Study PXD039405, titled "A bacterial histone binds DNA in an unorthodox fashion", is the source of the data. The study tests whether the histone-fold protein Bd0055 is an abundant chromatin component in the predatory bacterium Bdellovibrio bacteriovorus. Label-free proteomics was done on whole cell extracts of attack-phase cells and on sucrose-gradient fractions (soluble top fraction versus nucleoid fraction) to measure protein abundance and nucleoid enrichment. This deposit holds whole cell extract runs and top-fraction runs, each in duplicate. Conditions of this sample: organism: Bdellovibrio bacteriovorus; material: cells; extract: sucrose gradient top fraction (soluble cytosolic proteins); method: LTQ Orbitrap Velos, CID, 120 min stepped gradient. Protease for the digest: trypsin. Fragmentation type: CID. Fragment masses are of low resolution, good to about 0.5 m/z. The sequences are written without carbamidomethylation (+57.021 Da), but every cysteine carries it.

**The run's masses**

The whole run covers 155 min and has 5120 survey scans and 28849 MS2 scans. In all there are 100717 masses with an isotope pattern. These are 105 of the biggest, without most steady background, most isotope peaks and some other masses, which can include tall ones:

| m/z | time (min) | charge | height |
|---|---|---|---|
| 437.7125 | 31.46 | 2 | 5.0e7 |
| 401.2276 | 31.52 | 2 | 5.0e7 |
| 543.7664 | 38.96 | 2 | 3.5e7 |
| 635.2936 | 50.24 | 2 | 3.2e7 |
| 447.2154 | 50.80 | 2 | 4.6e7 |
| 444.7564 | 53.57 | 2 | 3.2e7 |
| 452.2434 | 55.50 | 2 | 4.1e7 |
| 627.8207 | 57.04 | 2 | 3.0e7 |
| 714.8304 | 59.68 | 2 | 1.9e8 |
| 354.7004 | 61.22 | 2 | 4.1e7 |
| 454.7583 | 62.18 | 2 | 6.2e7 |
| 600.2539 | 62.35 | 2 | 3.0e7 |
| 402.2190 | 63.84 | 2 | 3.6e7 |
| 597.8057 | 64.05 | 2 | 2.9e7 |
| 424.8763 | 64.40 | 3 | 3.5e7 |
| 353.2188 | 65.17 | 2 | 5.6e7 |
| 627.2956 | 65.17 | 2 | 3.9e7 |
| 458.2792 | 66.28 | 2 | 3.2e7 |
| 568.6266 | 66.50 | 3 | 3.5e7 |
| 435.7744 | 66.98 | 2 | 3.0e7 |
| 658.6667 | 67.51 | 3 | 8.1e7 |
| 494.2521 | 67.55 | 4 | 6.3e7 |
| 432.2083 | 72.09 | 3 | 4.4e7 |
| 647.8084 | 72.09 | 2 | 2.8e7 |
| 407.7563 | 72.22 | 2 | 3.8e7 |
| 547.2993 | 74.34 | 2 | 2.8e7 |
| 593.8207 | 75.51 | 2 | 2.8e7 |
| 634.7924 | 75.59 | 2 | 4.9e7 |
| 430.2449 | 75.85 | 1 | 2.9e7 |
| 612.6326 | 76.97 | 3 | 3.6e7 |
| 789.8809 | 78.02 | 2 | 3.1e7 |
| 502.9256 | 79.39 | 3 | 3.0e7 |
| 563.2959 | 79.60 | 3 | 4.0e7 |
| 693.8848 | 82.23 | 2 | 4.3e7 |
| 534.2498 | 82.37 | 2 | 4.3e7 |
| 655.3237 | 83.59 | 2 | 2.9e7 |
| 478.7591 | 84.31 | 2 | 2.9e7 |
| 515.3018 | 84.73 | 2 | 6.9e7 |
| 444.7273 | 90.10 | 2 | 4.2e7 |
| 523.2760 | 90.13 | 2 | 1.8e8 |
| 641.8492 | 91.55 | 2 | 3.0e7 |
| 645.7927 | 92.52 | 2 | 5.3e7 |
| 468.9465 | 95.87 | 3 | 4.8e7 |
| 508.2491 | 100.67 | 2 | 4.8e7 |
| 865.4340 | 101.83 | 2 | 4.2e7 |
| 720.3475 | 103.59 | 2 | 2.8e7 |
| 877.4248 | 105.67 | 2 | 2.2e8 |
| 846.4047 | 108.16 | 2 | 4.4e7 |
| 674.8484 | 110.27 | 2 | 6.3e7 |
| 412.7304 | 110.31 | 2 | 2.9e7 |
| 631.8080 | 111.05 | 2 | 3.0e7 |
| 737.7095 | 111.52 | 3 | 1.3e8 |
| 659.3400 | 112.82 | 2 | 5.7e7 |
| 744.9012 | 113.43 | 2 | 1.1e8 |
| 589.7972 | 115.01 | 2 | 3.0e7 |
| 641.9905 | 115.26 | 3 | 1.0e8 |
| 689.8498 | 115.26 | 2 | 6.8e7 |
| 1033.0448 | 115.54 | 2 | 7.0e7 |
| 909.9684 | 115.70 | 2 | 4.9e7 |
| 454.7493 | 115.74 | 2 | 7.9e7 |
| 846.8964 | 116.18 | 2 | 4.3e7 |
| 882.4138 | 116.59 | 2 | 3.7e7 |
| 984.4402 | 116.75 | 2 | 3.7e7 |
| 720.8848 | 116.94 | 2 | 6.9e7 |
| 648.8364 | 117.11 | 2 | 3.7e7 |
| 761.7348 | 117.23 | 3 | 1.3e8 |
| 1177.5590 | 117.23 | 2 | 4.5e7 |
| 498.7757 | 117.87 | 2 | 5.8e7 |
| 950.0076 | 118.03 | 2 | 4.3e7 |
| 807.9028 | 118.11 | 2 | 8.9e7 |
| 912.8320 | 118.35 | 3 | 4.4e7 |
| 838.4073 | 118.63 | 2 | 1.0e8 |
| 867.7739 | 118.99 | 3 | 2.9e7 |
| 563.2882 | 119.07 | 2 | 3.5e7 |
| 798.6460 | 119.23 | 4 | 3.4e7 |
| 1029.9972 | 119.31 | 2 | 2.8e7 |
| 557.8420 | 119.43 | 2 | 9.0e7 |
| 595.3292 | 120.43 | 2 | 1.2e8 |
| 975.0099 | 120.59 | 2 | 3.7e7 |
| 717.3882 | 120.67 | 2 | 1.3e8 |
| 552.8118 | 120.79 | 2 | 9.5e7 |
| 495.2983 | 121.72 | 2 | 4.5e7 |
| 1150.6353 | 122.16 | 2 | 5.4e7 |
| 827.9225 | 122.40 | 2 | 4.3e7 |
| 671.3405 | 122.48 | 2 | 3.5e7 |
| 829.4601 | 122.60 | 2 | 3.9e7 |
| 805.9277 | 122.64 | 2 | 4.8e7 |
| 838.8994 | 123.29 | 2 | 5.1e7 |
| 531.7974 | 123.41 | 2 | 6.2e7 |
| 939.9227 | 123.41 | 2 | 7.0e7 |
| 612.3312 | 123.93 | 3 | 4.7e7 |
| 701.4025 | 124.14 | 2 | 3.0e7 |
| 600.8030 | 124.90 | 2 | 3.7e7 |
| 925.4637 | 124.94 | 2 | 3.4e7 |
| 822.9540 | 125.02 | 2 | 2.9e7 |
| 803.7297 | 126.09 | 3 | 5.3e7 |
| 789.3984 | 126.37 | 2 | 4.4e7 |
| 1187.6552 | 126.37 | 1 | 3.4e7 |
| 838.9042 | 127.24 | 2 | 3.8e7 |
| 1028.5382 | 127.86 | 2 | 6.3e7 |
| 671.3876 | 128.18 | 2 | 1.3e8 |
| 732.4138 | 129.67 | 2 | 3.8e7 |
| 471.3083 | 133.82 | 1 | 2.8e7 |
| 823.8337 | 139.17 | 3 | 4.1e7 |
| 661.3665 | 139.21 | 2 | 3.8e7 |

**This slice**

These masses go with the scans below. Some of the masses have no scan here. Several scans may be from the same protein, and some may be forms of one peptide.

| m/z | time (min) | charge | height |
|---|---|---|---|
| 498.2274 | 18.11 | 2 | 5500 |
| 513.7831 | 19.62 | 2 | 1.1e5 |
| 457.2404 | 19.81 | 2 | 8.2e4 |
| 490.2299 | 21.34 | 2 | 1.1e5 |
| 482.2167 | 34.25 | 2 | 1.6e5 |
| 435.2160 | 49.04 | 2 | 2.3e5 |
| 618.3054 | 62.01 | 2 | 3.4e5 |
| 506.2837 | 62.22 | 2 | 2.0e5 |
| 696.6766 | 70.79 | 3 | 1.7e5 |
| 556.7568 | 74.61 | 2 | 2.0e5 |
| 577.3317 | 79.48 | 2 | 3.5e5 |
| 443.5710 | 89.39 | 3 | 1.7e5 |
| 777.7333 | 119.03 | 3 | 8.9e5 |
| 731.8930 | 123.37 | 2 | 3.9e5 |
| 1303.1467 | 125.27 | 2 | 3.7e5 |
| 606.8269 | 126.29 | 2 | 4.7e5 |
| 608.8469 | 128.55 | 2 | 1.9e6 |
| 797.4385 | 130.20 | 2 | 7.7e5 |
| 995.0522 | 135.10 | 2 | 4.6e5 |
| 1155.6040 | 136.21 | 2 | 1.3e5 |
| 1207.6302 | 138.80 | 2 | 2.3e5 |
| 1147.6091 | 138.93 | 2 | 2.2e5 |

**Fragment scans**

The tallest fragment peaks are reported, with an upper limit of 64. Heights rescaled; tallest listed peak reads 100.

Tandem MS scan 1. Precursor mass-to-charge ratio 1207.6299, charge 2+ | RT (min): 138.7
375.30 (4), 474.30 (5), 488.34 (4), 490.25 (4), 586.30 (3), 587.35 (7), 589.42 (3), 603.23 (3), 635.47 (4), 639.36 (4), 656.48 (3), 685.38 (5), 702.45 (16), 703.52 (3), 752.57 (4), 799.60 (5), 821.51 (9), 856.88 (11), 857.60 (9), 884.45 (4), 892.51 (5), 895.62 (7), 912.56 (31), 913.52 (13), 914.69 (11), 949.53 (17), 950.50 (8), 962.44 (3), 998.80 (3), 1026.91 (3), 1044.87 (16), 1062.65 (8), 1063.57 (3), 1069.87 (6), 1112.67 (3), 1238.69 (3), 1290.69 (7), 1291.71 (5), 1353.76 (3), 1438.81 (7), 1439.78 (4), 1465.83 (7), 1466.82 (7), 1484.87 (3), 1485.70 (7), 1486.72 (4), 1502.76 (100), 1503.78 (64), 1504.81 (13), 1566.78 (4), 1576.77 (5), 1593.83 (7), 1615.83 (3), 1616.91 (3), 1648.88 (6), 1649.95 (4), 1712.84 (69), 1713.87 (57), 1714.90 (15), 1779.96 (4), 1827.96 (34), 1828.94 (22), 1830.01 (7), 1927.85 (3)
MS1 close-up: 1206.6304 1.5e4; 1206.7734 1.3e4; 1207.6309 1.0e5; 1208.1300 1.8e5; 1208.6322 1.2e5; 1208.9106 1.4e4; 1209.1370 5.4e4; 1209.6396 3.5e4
Likeliest peptide: VINFLDPLPDNNLGAWM[Oxidation]LLDK
Confidence: 0.99
Protein: Methyltransferase (Bd0643, Q6MQ42)
Fragment assignments:
375.30  y3
474.30  b4
488.34  y4
587.35  b5
635.47  y5
685.38  b6-NH3
702.45  b6
821.51  y6
856.88  y15^2
892.51  y7
895.62  b8-NH3
912.56  b8
913.52  b8 isotope
949.53  y8
950.50  y8 isotope
1044.87  y18^2
1062.65  y9
1063.57  y9 isotope
1238.69  b11
1290.69  y11
1291.71  y11 isotope
1465.83  b13
1466.82  b13 isotope
1484.87  y13-H2O
1485.70  y13-NH3
1486.72  y13-NH3 isotope
1502.76  y13
1503.78  y13 isotope
1576.77  b15-NH3
1593.83  b15
1615.83  y14
1616.91  y14 isotope
1712.84  y15
1713.87  y15 isotope
1779.96  b16
1827.96  y16
1828.94  y16 isotope

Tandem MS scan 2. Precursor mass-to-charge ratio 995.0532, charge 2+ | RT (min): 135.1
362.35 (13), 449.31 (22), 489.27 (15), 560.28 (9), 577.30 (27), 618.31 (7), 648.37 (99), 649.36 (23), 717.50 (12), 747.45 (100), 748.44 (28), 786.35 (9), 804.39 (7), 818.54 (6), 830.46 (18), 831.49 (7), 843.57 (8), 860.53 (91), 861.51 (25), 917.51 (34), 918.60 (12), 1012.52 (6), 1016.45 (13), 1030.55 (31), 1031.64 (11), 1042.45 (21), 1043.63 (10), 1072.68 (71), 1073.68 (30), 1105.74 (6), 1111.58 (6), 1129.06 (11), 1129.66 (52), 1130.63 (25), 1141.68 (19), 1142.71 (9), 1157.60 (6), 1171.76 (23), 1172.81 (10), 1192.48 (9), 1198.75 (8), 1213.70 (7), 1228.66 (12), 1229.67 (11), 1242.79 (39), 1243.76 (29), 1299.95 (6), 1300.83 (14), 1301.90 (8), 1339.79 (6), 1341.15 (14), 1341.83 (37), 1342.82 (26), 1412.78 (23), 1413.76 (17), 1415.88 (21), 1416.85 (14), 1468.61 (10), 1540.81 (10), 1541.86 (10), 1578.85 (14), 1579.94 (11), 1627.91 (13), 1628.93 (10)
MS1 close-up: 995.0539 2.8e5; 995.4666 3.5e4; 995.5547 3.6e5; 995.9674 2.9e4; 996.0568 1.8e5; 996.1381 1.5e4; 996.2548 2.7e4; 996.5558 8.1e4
Likeliest peptide: ISPLYDEVIVLVAQSSQK
Confidence: 0.99
Protein: Phosphopantetheine adenylyltransferase (coaD, Q6MQ60)
Fragment assignments:
362.35  y3
449.31  y4
560.28  y5-NH3
577.30  y5
648.37  y6
649.36  y6 isotope
747.45  y7
748.44  y7 isotope
818.54  b7
843.57  y8-NH3
860.53  y8
861.51  y8 isotope
917.51  b8
918.60  b8 isotope
1012.52  b9-H2O
1030.55  b9
1031.64  b9 isotope
1072.68  y10
1073.68  y10 isotope
1111.58  b10-H2O
1129.66  b10
1130.63  b10 isotope
1171.76  y11
1172.81  y11 isotope
1242.79  b11
1243.76  b11 isotope
1300.83  y12
1301.90  y12 isotope
1341.83  b12
1342.82  b12 isotope
1412.78  b13
1413.76  b13 isotope
1415.88  y13
1416.85  y13 isotope
1540.81  b14
1541.86  b14 isotope
1578.85  y14
1579.94  y14 isotope
1627.91  b15
1628.93  b15 isotope

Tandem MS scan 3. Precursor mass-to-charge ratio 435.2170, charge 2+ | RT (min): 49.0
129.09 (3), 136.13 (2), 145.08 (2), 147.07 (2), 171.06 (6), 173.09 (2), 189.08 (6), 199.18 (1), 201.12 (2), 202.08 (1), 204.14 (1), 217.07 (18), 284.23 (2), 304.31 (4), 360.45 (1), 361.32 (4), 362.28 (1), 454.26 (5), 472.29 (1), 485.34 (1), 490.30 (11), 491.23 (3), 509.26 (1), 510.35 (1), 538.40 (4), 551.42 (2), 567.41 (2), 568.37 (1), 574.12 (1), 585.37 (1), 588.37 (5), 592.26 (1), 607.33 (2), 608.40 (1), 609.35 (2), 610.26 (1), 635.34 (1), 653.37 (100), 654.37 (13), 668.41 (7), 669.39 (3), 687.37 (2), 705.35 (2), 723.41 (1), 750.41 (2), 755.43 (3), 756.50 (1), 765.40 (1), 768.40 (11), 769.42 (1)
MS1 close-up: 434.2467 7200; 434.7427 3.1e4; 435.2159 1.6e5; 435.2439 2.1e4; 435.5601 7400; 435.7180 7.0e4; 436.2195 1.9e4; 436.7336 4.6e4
Likeliest peptide: TDYETLK
Confidence: 0.99
Protein: Methyltransferase (Bd0643, Q6MQ42)
Fragment assignments:
129.09  y1-H2O
147.07  y1
189.08  a2
217.07  b2
361.32  y3
362.28  y3 isotope
490.30  y4
653.37  y5
654.37  y5 isotope
705.35  b6-H2O
768.40  y6
769.42  y6 isotope

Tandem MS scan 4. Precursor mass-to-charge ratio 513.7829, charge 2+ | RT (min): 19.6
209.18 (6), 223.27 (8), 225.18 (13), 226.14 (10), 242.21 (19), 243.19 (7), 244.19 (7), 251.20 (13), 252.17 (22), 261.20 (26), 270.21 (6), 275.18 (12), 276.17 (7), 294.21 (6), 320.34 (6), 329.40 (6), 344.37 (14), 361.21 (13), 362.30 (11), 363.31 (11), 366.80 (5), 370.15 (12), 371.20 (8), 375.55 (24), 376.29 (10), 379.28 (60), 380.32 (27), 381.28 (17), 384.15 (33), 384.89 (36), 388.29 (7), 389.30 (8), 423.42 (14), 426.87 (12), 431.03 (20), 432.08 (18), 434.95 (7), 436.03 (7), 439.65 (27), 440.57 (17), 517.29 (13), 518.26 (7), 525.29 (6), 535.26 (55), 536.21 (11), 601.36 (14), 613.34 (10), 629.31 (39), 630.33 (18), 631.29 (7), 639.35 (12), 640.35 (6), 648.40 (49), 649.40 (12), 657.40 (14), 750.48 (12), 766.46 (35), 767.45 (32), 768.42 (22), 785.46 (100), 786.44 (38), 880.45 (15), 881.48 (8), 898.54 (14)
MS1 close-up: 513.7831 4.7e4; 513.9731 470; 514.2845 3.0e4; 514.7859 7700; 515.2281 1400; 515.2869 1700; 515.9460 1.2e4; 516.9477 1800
Likeliest peptide: IQHLHHNK
Confidence: 0.99
Protein: Methyltransferase (Bd0643, Q6MQ42)
Fragment assignments:
225.18  b2-NH3
242.21  b2
261.20  y2
361.21  b3-H2O
379.28  b3
535.26  y4
536.21  y4 isotope
601.36  a5
629.31  b5
630.33  b5 isotope
648.40  y5
649.40  y5 isotope
766.46  b6
785.46  y6
786.44  y6 isotope
880.45  b7
881.48  b7 isotope

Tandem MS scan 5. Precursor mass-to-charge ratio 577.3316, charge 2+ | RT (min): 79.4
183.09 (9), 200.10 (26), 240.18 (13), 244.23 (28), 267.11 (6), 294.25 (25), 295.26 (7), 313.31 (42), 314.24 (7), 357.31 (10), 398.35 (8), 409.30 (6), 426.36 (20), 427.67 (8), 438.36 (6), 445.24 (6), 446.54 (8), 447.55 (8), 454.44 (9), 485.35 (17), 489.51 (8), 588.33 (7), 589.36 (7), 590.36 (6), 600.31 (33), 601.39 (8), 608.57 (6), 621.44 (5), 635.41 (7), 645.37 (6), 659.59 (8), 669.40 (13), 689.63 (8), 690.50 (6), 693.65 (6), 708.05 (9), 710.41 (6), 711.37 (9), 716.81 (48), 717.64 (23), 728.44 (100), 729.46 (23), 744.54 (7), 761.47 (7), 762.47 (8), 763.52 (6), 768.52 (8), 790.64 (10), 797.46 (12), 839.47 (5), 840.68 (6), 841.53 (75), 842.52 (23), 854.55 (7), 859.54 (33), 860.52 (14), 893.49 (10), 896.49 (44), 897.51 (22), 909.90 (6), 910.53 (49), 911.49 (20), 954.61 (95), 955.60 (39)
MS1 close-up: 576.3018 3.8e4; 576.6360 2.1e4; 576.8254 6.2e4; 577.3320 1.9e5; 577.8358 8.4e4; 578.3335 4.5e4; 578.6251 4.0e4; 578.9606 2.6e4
Likeliest peptide: AQLIQDQLPK
Confidence: 0.99
Protein: Methyltransferase (Bd0643, Q6MQ42)
Fragment assignments:
183.09  b2-NH3
200.10  b2
244.23  y2
313.31  b3
357.31  y3
398.35  a4
409.30  b4-NH3
426.36  b4
485.35  y4
600.31  y5
601.39  y5 isotope
669.40  b6
710.41  y6-H2O
711.37  y6-NH3
728.44  y6
729.46  y6 isotope
797.46  b7
841.53  y7
842.52  y7 isotope
893.49  b8-NH3
910.53  b8
911.49  b8 isotope
954.61  y8
955.60  y8 isotope

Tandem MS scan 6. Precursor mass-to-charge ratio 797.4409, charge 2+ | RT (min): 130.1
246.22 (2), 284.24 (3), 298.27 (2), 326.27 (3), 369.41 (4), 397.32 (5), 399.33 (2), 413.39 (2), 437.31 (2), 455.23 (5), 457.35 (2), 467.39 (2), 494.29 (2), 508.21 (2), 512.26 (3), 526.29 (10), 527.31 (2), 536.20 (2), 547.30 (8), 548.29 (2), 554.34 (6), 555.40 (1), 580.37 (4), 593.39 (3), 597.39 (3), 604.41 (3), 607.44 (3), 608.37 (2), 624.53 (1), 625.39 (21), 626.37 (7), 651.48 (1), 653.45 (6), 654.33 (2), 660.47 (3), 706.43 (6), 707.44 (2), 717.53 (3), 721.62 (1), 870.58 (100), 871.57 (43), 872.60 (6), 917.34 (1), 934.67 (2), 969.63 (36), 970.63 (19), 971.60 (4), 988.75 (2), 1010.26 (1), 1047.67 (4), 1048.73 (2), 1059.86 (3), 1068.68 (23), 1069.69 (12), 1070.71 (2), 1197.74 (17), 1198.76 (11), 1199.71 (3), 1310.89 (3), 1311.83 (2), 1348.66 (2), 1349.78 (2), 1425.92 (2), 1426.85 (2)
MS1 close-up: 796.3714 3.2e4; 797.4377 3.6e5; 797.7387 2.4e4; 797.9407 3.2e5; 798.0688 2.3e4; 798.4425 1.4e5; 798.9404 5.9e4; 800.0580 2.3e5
Likeliest peptide: APDIEVVPLIWDAR
Confidence: 0.99
Protein: UgpQ protein (ugpQ, Q6MJG0)
Fragment assignments:
246.22  y2
284.24  b3
369.41  a4
397.32  b4
508.21  b5-H2O
526.29  b5
527.31  b5 isotope
547.30  y4
548.29  y4 isotope
597.39  a6
607.44  b6-H2O
625.39  b6
626.37  b6 isotope
660.47  y5
706.43  b7-H2O
870.58  y7
871.57  y7 isotope
969.63  y8
970.63  y8 isotope
1047.67  b10
1048.73  b10 isotope
1068.68  y9
1069.69  y9 isotope
1197.74  y10
1198.76  y10 isotope
1310.89  y11
1311.83  y11 isotope
1348.66  b12
1349.78  b12 isotope

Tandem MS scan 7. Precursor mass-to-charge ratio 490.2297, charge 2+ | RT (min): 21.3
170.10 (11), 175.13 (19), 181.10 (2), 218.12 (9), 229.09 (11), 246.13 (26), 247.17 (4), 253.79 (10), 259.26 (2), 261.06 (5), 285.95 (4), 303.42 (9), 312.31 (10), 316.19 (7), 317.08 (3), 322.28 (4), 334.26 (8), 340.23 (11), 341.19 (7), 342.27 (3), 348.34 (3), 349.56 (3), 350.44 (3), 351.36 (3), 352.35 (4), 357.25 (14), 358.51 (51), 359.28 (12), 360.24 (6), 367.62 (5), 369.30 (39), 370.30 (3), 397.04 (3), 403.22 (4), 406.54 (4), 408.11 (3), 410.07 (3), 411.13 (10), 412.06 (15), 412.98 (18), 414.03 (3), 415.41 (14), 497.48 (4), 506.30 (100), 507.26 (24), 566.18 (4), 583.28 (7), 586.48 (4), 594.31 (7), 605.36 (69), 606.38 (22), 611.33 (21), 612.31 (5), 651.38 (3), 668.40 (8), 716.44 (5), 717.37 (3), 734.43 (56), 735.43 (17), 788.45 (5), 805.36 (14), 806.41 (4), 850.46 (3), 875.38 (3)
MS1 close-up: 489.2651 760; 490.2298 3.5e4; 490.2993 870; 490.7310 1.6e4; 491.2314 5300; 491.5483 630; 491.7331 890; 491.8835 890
Likeliest peptide: NMEVHGHR
Confidence: 0.99
Protein: UgpQ protein (ugpQ, Q6MJG0)
Fragment assignments:
175.13  y1
218.12  a2
229.09  b2-NH3
246.13  b2
253.79  y4^2
303.42  y5^2
312.31  y2
357.25  b3-H2O
369.30  y3
370.30  y3 isotope
506.30  y4
507.26  y4 isotope
583.28  a5
594.31  b5-NH3
605.36  y5
606.38  y5 isotope
611.33  b5
612.31  b5 isotope
651.38  b6-NH3
668.40  b6
716.44  y6-H2O
734.43  y6
735.43  y6 isotope
805.36  b7
806.41  b7 isotope

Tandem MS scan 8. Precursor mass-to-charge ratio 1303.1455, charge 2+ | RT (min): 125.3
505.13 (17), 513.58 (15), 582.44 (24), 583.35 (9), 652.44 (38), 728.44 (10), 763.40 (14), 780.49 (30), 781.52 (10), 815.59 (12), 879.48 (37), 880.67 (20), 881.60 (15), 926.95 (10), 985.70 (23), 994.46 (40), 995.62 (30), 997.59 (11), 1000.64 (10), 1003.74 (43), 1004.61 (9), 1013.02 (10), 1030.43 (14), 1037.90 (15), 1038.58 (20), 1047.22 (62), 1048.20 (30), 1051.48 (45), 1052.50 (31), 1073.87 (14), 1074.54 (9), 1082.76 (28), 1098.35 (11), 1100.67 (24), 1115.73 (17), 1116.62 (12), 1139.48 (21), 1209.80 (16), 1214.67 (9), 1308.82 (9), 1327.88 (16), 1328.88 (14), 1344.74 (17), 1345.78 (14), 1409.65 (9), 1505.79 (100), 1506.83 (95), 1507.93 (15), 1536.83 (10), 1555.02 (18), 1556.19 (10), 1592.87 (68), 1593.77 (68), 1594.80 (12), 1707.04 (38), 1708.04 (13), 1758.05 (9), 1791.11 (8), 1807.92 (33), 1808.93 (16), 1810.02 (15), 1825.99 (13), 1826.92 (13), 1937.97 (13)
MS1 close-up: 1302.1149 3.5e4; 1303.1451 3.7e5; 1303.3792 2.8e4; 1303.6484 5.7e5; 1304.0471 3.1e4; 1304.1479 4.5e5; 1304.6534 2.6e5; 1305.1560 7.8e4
Likeliest peptide: NTLLASPTTNSPFPLGDVQFNEDK
Confidence: 0.99
Protein: Methyltransferase (Bd0643, Q6MQ42)
Fragment assignments:
505.13  y4
513.58  b5
582.44  b6-H2O
652.44  y5
763.40  y6-NH3
780.49  y6 or b8-H2O
879.48  y7
880.67  y7 isotope
985.70  a10
994.46  y8
995.62  y8 isotope
1003.74  y18^2
1047.22  y19^2
1051.48  y9
1052.50  y9 isotope
1082.76  b11-H2O or y20^2
1100.67  b11
1139.48  y21^2
1327.88  b13-NH3
1328.88  b13-NH3 isotope
1344.74  b13
1345.78  b13 isotope
1505.79  y13
1506.83  y13 isotope
1536.83  b15-H2O
1555.02  b15
1556.19  b15 isotope
1592.87  y14
1593.77  y14 isotope
1707.04  y15
1708.04  y15 isotope
1807.92  y16
1808.93  y16 isotope
1825.99  b18
1826.92  b18 isotope

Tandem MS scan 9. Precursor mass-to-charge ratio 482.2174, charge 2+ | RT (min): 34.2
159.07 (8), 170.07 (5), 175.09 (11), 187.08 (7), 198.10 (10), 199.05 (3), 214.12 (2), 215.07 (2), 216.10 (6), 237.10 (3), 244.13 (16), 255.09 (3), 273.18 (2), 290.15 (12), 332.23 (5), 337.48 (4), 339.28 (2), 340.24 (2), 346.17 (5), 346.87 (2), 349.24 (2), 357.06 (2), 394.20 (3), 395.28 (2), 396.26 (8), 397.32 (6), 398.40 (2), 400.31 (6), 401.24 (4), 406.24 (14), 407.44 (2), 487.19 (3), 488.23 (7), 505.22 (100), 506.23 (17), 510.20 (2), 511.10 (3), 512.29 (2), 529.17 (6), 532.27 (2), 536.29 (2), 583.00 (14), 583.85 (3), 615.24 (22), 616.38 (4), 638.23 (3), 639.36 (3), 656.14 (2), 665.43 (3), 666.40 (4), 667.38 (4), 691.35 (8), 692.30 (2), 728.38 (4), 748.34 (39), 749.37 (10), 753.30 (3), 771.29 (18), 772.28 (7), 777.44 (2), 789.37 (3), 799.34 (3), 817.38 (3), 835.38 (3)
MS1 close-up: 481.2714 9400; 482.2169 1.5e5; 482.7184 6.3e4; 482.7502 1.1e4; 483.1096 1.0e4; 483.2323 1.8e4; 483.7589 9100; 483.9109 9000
Likeliest peptide: QSGWSQDR
Confidence: 0.99
Protein: UgpQ protein (ugpQ, Q6MJG0)
Fragment assignments:
159.07  immonium W
175.09  y1
198.10  b2-H2O
216.10  b2
244.13  y4-H2O^2
255.09  b3-H2O
290.15  y2
346.17  y5^2
487.19  y4-H2O
488.23  y4-NH3
505.22  y4
506.23  y4 isotope
529.17  b5-NH3
691.35  y5
692.30  y5 isotope
748.34  y6
749.37  y6 isotope
771.29  b7-H2O
789.37  b7
817.38  y7-H2O
835.38  y7

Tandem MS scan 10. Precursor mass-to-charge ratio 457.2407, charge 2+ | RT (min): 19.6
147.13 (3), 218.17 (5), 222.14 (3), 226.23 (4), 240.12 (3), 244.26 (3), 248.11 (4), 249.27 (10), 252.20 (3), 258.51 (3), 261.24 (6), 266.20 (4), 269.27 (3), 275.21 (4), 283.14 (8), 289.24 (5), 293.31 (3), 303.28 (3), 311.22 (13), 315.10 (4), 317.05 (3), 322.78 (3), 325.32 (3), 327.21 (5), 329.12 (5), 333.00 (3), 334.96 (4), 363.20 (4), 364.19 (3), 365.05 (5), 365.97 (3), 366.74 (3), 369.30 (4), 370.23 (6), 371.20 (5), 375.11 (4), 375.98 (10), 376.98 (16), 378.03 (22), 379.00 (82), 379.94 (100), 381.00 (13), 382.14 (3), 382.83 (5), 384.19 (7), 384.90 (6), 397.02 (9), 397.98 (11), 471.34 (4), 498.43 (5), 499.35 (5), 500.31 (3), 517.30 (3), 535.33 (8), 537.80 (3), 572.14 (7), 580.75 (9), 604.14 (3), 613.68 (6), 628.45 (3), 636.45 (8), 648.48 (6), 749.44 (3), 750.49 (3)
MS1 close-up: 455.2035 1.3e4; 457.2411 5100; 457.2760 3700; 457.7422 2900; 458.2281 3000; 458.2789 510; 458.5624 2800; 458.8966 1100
Against scan 4, this peptide measures about 113.08 Da lighter. Recurring here: scan 4's y2, y4 and y5. Shifted by that mass: that scan's b3 to 266.20 (b2 here).
Likeliest peptide: QHLHHNK
Confidence: 0.98
Protein: Methyltransferase (Bd0643, Q6MQ42)
Fragment assignments:
147.13  y1
248.11  b2-H2O
249.27  b2-NH3
261.24  y2
266.20  b2
379.00  b3
397.98  y3
499.35  b4-NH3
535.33  y4
636.45  b5-NH3
648.48  y5
749.44  b6-H2O

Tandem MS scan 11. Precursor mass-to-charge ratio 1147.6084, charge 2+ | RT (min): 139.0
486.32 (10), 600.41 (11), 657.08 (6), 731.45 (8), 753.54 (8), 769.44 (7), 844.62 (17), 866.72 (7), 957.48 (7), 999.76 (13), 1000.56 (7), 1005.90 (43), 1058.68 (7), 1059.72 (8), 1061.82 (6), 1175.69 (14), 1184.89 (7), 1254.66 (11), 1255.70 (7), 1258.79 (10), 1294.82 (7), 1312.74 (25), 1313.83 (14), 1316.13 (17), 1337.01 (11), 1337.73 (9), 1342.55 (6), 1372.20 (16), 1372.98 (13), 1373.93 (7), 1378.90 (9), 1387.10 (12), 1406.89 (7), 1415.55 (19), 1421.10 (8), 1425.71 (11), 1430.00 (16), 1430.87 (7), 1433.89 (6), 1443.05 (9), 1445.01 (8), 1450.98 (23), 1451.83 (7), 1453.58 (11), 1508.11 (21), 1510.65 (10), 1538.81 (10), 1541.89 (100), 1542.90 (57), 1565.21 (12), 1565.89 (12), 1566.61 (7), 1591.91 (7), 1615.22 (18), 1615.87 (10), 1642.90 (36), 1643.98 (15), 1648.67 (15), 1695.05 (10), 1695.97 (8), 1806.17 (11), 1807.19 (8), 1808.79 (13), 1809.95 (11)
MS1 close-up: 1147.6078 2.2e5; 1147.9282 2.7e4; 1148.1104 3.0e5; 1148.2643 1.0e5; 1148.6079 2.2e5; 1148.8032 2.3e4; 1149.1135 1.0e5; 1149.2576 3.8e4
Likeliest peptide: FVELYTPADLSTLLMNPELK
Confidence: 0.99
Protein: UDP-N-acetylenolpyruvoylglucosamine reductase (murB, P61433)
Fragment assignments:
486.32  y4
600.41  y5
731.45  y6
753.54  b6
844.62  y7
957.48  y8
1058.68  y9
1258.79  y11
1337.73  b12
1433.89  b13-NH3
1445.01  y13
1450.98  b13
1451.83  b13 isotope
1541.89  y14
1542.90  y14 isotope
1642.90  y15
1643.98  y15 isotope
1695.05  b15
1695.97  b15 isotope
1806.17  y16
1807.19  y16 isotope
1808.79  b16
1809.95  b16 isotope

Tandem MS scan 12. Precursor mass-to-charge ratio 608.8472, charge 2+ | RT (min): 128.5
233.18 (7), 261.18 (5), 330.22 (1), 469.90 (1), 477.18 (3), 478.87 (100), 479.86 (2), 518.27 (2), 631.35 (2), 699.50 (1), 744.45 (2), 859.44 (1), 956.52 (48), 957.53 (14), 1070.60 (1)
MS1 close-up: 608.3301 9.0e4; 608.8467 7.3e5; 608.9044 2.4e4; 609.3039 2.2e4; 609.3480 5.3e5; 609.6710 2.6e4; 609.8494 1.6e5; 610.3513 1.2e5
Likeliest peptide: FLPDLLEELK
Confidence: 0.99
Protein: Methyltransferase (Bd0643, Q6MQ42)
Fragment assignments:
233.18  a2
261.18  b2
330.22  a3
478.87  y8^2
518.27  y4
631.35  y5
699.50  b6
744.45  y6
859.44  y7
956.52  y8
957.53  b8
1070.60  b9

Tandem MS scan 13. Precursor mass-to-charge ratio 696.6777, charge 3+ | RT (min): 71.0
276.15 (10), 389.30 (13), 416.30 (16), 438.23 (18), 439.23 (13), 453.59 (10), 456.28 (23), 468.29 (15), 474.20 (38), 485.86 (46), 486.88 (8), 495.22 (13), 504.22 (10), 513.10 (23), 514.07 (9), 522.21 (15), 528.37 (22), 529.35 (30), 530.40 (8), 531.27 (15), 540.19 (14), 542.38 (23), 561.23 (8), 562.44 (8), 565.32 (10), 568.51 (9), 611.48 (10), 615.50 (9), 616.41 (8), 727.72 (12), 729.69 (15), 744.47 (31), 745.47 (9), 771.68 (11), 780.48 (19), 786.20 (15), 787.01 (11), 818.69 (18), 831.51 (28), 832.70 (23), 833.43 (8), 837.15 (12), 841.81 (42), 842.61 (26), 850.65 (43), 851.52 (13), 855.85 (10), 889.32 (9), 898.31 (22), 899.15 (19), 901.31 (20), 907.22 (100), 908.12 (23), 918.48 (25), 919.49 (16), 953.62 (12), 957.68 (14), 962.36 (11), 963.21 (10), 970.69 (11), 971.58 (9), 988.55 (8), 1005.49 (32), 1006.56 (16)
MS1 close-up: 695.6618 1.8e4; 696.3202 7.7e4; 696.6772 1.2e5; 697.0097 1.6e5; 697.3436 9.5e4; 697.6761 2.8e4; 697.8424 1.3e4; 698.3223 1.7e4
Likeliest peptide: M[Oxidation]QIQNSHDLSSSNTLQLR
Confidence: 0.99
Protein: UDP-N-acetylenolpyruvoylglucosamine reductase (murB, P61433)
Fragment assignments:
276.15  b2
416.30  y3
485.86  b8^2
529.35  y4
530.40  y4 isotope
542.38  b9^2
729.69  y13^2 or b13^2
744.47  y6
745.47  y6 isotope
780.48  b14^2
831.51  y7
837.15  b15^2
850.65  y15^2
907.22  y16^2
918.48  y8
919.49  y8 isotope
957.68  b17^2
1005.49  y9
1006.56  y9 isotope

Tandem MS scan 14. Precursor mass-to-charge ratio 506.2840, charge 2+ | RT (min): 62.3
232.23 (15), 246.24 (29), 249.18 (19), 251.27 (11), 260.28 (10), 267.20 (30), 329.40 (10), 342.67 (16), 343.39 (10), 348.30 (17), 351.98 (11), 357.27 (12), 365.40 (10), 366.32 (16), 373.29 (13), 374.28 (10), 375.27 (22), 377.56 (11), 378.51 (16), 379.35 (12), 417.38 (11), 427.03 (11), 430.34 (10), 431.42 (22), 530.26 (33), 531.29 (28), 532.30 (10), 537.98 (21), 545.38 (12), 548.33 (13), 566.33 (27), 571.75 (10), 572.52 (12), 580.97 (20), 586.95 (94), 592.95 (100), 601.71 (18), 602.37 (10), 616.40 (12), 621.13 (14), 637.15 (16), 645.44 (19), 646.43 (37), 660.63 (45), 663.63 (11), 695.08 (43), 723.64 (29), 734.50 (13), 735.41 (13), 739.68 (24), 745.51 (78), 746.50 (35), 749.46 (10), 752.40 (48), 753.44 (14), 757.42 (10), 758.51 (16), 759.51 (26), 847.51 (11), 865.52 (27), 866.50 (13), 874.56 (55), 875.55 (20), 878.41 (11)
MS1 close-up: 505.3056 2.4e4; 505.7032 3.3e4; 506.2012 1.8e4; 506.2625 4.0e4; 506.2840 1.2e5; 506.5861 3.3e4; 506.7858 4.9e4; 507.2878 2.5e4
Likeliest peptide: HEVTVWIK
Confidence: 0.99
Protein: Methyltransferase (Bd0643, Q6MQ42)
Fragment assignments:
249.18  b2-H2O
260.28  y2
267.20  b2
348.30  b3-H2O
366.32  b3
373.29  y6^2
545.38  y4
548.33  b5-H2O
566.33  b5
646.43  y5
745.51  y6
746.50  y6 isotope
752.40  b6
753.44  b6 isotope
847.51  b7-H2O
865.52  b7
866.50  b7 isotope
874.56  y7
875.55  y7 isotope

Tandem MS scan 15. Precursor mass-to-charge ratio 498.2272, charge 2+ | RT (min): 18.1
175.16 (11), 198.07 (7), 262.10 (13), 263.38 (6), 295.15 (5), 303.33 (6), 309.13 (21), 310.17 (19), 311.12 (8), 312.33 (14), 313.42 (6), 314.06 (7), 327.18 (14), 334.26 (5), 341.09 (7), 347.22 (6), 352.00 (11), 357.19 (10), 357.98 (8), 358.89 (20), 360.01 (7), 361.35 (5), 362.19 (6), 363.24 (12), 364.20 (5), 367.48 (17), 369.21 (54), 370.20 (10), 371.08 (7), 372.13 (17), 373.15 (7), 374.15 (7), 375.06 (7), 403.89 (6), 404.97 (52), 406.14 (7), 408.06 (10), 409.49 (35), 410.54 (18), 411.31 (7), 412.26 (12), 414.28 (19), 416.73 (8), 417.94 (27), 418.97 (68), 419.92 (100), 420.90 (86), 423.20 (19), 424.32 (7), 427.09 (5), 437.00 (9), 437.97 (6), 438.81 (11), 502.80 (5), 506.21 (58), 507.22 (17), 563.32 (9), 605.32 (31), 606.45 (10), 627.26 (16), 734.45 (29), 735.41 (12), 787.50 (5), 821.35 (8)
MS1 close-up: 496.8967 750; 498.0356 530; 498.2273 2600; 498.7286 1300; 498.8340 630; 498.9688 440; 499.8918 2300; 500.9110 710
Relative to scan 7, the neutral mass is about 16.00 Da heavier. The peaks in common include that scan's y1, y2, y3, y4, y5, y5^2 and y6. Moved by the same mass: scan 7's b2 to 262.10, b5 to 627.26, b7 to 821.35.
Likeliest peptide: NM[Oxidation]EVHGHR
Confidence: 0.99
Protein: UgpQ protein (ugpQ, Q6MJG0)
Fragment assignments:
175.16  y1
262.10  b2
295.15  y2-NH3
303.33  y5^2
312.33  y2
363.24  a3
369.21  y3
370.20  y3 isotope
374.15  b3-NH3
506.21  y4
507.22  y4 isotope
605.32  y5
606.45  y5 isotope
627.26  b5
734.45  y6
735.41  y6 isotope
821.35  b7

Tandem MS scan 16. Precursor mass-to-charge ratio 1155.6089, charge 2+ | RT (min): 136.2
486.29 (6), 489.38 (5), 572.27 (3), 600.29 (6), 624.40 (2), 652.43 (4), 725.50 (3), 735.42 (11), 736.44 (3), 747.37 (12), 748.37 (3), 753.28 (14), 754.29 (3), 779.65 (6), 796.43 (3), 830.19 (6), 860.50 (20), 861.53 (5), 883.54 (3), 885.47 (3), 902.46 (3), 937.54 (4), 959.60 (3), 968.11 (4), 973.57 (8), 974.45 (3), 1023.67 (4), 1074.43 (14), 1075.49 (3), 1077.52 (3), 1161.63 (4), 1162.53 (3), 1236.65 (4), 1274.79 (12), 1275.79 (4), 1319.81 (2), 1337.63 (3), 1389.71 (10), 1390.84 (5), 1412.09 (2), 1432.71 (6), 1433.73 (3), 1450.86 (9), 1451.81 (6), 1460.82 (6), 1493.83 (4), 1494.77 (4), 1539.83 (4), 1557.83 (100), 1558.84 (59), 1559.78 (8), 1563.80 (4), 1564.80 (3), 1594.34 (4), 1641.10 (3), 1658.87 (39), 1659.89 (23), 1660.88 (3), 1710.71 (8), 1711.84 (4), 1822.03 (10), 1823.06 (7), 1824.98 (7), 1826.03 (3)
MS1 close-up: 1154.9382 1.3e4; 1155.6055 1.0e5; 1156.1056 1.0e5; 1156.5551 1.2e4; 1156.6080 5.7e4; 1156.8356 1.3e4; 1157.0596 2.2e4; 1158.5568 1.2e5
Relative to scan 11, this peptide measures about 16.00 Da heavier. The peaks in common include that scan's b6, b12, b13, y4 and y5. Shifted by that mass: that scan's b15 to 1710.71, b16 to 1824.98, y6 to 747.37, y7 to 860.50, y8 to 973.57.
Likeliest peptide: FVELYTPADLSTLLM[Oxidation]NPELK
Confidence: 0.99
Protein: UDP-N-acetylenolpyruvoylglucosamine reductase (murB, P61433)
Fragment assignments:
486.29  y4
489.38  b4
600.29  y5
624.40  a5
652.43  b5
725.50  a6
735.42  b6-H2O
736.44  b6-H2O isotope
747.37  y6
748.37  y6 isotope
753.28  b6
754.29  b6 isotope
860.50  y7
861.53  y7 isotope
968.11  y17^2
973.57  y8
974.45  y8 isotope
1074.43  y9
1075.49  y9 isotope
1161.63  y10
1162.53  y10 isotope
1236.65  b11
1274.79  y11
1275.79  y11 isotope
1319.81  b12-H2O
1337.63  b12
1389.71  y12
1390.84  y12 isotope
1432.71  b13-H2O
1450.86  b13
1451.81  b13 isotope
1460.82  y13
1539.83  y14-H2O
1557.83  y14
1558.84  y14 isotope
1563.80  b14
1564.80  b14 isotope
1658.87  y15
1659.89  y15 isotope
1710.71  b15
1711.84  b15 isotope
1822.03  y16
1823.06  y16 isotope
1824.98  b16
1826.03  b16 isotope

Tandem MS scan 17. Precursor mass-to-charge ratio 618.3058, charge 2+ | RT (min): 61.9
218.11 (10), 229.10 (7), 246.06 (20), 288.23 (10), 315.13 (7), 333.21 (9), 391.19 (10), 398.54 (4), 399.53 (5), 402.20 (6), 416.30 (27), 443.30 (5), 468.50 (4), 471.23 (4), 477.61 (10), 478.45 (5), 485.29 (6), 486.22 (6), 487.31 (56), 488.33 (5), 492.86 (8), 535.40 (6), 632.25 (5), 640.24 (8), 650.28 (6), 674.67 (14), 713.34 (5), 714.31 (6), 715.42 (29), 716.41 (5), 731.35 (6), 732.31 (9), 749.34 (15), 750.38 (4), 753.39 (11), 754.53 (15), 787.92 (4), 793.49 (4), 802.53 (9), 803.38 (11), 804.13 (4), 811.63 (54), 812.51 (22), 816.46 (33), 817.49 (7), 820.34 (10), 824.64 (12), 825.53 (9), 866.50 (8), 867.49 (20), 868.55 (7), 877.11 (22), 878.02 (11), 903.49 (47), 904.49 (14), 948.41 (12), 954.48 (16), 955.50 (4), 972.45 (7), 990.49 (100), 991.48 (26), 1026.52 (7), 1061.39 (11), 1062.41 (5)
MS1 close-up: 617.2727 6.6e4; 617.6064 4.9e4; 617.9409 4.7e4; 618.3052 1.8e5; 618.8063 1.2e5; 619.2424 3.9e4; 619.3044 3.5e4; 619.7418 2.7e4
Likeliest peptide: NMSSTEVAQIR
Confidence: 0.99
Protein: UgpQ protein (ugpQ, Q6MJG0)
Fragment assignments:
218.11  a2
229.10  b2-NH3
246.06  b2
288.23  y2
315.13  b3-H2O
333.21  b3
402.20  b4-H2O
416.30  y3
487.31  y4
488.33  y4 isotope
632.25  b6-H2O
650.28  b6
715.42  y6
716.41  y6 isotope
731.35  b7-H2O
732.31  b7-NH3
749.34  b7
750.38  b7 isotope
803.38  b8-NH3
816.46  y7
817.49  y7 isotope
820.34  b8
903.49  y8
904.49  y8 isotope
948.41  b9
972.45  y9-H2O
990.49  y9
991.48  y9 isotope
1061.39  b10
1062.41  b10 isotope

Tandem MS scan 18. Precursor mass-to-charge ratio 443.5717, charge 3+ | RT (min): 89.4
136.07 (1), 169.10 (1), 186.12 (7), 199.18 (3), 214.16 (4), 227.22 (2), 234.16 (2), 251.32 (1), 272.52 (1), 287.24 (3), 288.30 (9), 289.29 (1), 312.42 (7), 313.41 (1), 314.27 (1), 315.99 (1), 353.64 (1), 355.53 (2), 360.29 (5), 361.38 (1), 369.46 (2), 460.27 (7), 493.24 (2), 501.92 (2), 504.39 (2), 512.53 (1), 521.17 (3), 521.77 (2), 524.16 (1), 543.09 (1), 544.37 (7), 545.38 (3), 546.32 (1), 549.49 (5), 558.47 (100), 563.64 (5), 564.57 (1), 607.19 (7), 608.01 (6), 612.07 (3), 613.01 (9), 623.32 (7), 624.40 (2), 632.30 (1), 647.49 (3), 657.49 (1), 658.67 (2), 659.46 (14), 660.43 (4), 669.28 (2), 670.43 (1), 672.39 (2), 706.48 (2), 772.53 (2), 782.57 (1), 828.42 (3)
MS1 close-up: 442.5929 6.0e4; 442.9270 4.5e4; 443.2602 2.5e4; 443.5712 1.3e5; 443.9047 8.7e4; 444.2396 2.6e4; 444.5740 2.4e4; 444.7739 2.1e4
Likeliest peptide: NVLHLEYGDIR
Confidence: 0.99
Protein: UDP-N-acetylenolpyruvoylglucosamine reductase (murB, P61433)
Fragment assignments:
186.12  a2
214.16  b2
288.30  y2
312.42  y5^2
460.27  y4
558.47  y9^2
623.32  y5
624.40  y5 isotope

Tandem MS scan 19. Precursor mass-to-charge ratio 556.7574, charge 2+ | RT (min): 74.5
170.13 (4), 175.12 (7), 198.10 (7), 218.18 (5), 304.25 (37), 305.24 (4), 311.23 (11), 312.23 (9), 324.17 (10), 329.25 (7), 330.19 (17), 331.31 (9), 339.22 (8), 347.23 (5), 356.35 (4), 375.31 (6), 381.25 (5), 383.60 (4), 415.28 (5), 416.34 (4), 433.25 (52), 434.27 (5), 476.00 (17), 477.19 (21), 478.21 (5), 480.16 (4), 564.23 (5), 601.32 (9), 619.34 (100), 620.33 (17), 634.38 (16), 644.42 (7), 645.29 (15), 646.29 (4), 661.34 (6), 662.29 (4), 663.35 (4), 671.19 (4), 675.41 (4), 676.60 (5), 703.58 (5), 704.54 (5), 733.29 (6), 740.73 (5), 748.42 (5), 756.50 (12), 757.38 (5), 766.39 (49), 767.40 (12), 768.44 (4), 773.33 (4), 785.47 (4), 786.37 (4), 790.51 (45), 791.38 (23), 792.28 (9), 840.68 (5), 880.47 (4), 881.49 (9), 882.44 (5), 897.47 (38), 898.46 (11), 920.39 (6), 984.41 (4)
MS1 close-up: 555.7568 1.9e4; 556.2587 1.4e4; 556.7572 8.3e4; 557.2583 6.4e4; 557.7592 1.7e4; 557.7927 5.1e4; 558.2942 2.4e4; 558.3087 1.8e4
Likeliest peptide: QSMFSVEER
Confidence: 0.99
Protein: Phosphopantetheine adenylyltransferase (coaD, Q6MQ60)
Fragment assignments:
175.12  y1
198.10  b2-H2O
304.25  y2
329.25  b3-H2O
330.19  b3-NH3
347.23  b3
415.28  y3-H2O
433.25  y3
434.27  y3 isotope
477.19  b4-NH3
478.21  b4-NH3 isotope
564.23  b5-NH3
601.32  y5-H2O
619.34  y5
620.33  y5 isotope
663.35  b6-NH3
748.42  y6-H2O
766.39  y6
767.40  y6 isotope
880.47  y7-NH3
897.47  y7
898.46  y7 isotope
920.39  b8-H2O
984.41  y8

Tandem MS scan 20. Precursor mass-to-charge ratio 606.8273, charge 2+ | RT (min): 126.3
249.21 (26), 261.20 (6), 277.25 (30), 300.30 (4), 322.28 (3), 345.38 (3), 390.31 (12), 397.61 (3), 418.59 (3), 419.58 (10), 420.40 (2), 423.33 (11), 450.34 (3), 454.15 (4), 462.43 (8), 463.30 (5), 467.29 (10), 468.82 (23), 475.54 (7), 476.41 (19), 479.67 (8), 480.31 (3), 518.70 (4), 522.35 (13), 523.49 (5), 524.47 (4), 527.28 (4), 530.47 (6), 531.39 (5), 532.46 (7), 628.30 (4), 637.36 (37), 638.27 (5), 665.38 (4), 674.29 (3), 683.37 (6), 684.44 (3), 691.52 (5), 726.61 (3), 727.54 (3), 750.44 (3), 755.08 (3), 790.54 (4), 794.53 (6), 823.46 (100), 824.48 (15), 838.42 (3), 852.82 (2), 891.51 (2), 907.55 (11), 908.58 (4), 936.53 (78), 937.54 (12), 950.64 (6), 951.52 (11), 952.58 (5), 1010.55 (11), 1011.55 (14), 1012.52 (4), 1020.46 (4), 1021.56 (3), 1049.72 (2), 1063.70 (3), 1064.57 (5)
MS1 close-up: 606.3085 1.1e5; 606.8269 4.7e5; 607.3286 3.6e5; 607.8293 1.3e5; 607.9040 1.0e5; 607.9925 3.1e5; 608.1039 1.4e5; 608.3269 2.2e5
Likeliest peptide: YLIWDVTFR
Confidence: 0.99
Protein: UDP-N-acetylenolpyruvoylglucosamine reductase (murB, P61433)
Fragment assignments:
249.21  a2
277.25  b2
322.28  y2
390.31  b3
423.33  y3
468.82  y7^2
522.35  y4
523.49  y4 isotope
637.36  y5
638.27  y5 isotope
691.52  b5
790.54  b6
823.46  y6
824.48  y6 isotope
891.51  b7
936.53  y7
937.54  y7 isotope
1010.55  a8
1020.46  b8-H2O
1021.56  b8-H2O isotope
1049.72  y8

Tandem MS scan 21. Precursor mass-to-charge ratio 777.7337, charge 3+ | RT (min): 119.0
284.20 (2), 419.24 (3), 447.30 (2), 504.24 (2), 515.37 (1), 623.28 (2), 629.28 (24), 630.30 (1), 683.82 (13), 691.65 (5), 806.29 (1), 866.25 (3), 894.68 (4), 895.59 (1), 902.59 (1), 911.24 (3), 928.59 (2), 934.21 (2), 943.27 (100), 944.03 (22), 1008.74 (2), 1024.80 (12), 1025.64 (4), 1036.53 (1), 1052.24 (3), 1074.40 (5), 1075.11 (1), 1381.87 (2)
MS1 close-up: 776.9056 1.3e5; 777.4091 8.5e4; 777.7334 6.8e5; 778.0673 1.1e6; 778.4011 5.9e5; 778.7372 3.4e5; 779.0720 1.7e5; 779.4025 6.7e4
Likeliest peptide: IAVYPGSFDPITM[Oxidation]GHVDIINR
Confidence: 0.90
Protein: Phosphopantetheine adenylyltransferase (coaD, Q6MQ60)
Fragment assignments:
284.20  b3
419.24  a4
447.30  b4
515.37  y4
629.28  y17^3
683.82  y18^3
691.65  y12^2
894.68  y16^2
943.27  y17^2
1024.80  y18^2
1074.40  y19^2
1381.87  y12

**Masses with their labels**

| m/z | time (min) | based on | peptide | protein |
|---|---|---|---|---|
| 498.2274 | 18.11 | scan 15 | NM[Oxidation]EVHGHR | ugpQ |
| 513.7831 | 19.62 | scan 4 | IQHLHHNK | Methyltransferase (Q6MQ42) |
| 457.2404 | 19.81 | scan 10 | QHLHHNK | Methyltransferase (Q6MQ42) |
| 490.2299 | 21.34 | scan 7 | NMEVHGHR | ugpQ |
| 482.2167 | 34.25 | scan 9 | QSGWSQDR | ugpQ |
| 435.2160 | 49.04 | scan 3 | TDYETLK | Methyltransferase (Q6MQ42) |
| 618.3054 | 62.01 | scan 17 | NMSSTEVAQIR | ugpQ |
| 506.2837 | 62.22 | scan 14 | HEVTVWIK | Methyltransferase (Q6MQ42) |
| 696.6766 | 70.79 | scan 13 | M[Oxidation]QIQNSHDLSSSNTLQLR | murB |
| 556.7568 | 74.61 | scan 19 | QSMFSVEER | coaD |
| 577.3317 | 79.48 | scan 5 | AQLIQDQLPK | Methyltransferase (Q6MQ42) |
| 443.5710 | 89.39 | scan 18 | NVLHLEYGDIR | murB |
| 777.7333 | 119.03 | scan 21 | IAVYPGSFDPITM[Oxidation]GHVDIINR | coaD |
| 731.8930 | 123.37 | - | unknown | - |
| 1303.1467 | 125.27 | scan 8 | NTLLASPTTNSPFPLGDVQFNEDK | Methyltransferase (Q6MQ42) |
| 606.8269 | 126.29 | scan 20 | YLIWDVTFR | murB |
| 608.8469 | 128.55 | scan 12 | FLPDLLEELK | Methyltransferase (Q6MQ42) |
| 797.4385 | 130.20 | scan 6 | APDIEVVPLIWDAR | ugpQ |
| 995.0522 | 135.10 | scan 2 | ISPLYDEVIVLVAQSSQK | coaD |
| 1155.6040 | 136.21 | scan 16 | FVELYTPADLSTLLM[Oxidation]NPELK | murB |
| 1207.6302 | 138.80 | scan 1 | VINFLDPLPDNNLGAWM[Oxidation]LLDK | Methyltransferase (Q6MQ42) |
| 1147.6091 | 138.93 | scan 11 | FVELYTPADLSTLLMNPELK | murB |

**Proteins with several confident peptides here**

- Scans 1, 3, 4, 5, 8, 10, 12 and 14: 8 peptides of Methyltransferase (Bd0643, Q6MQ42). These scans cover residues 10-19, 81-90, 95-139, 264-270 and 280-295 of its 300 residues.
- Scans 2, 19 and 21: 3 peptides of Phosphopantetheine adenylyltransferase (coaD, Q6MQ60). These scans cover residues 4-51 of its 160 residues.
- Scans 6, 7, 9, 15 and 17: 4 peptides of UgpQ protein (ugpQ, Q6MJG0). These scans cover residues 51-58, 123-133, 199-206 and 224-237 of its 312 residues.
- Scans 11, 13, 16, 18 and 20: 4 peptides of UDP-N-acetylenolpyruvoylglucosamine reductase (murB, P61433). These scans cover residues 1-18, 24-43, 176-184 and 189-199 of its 336 residues.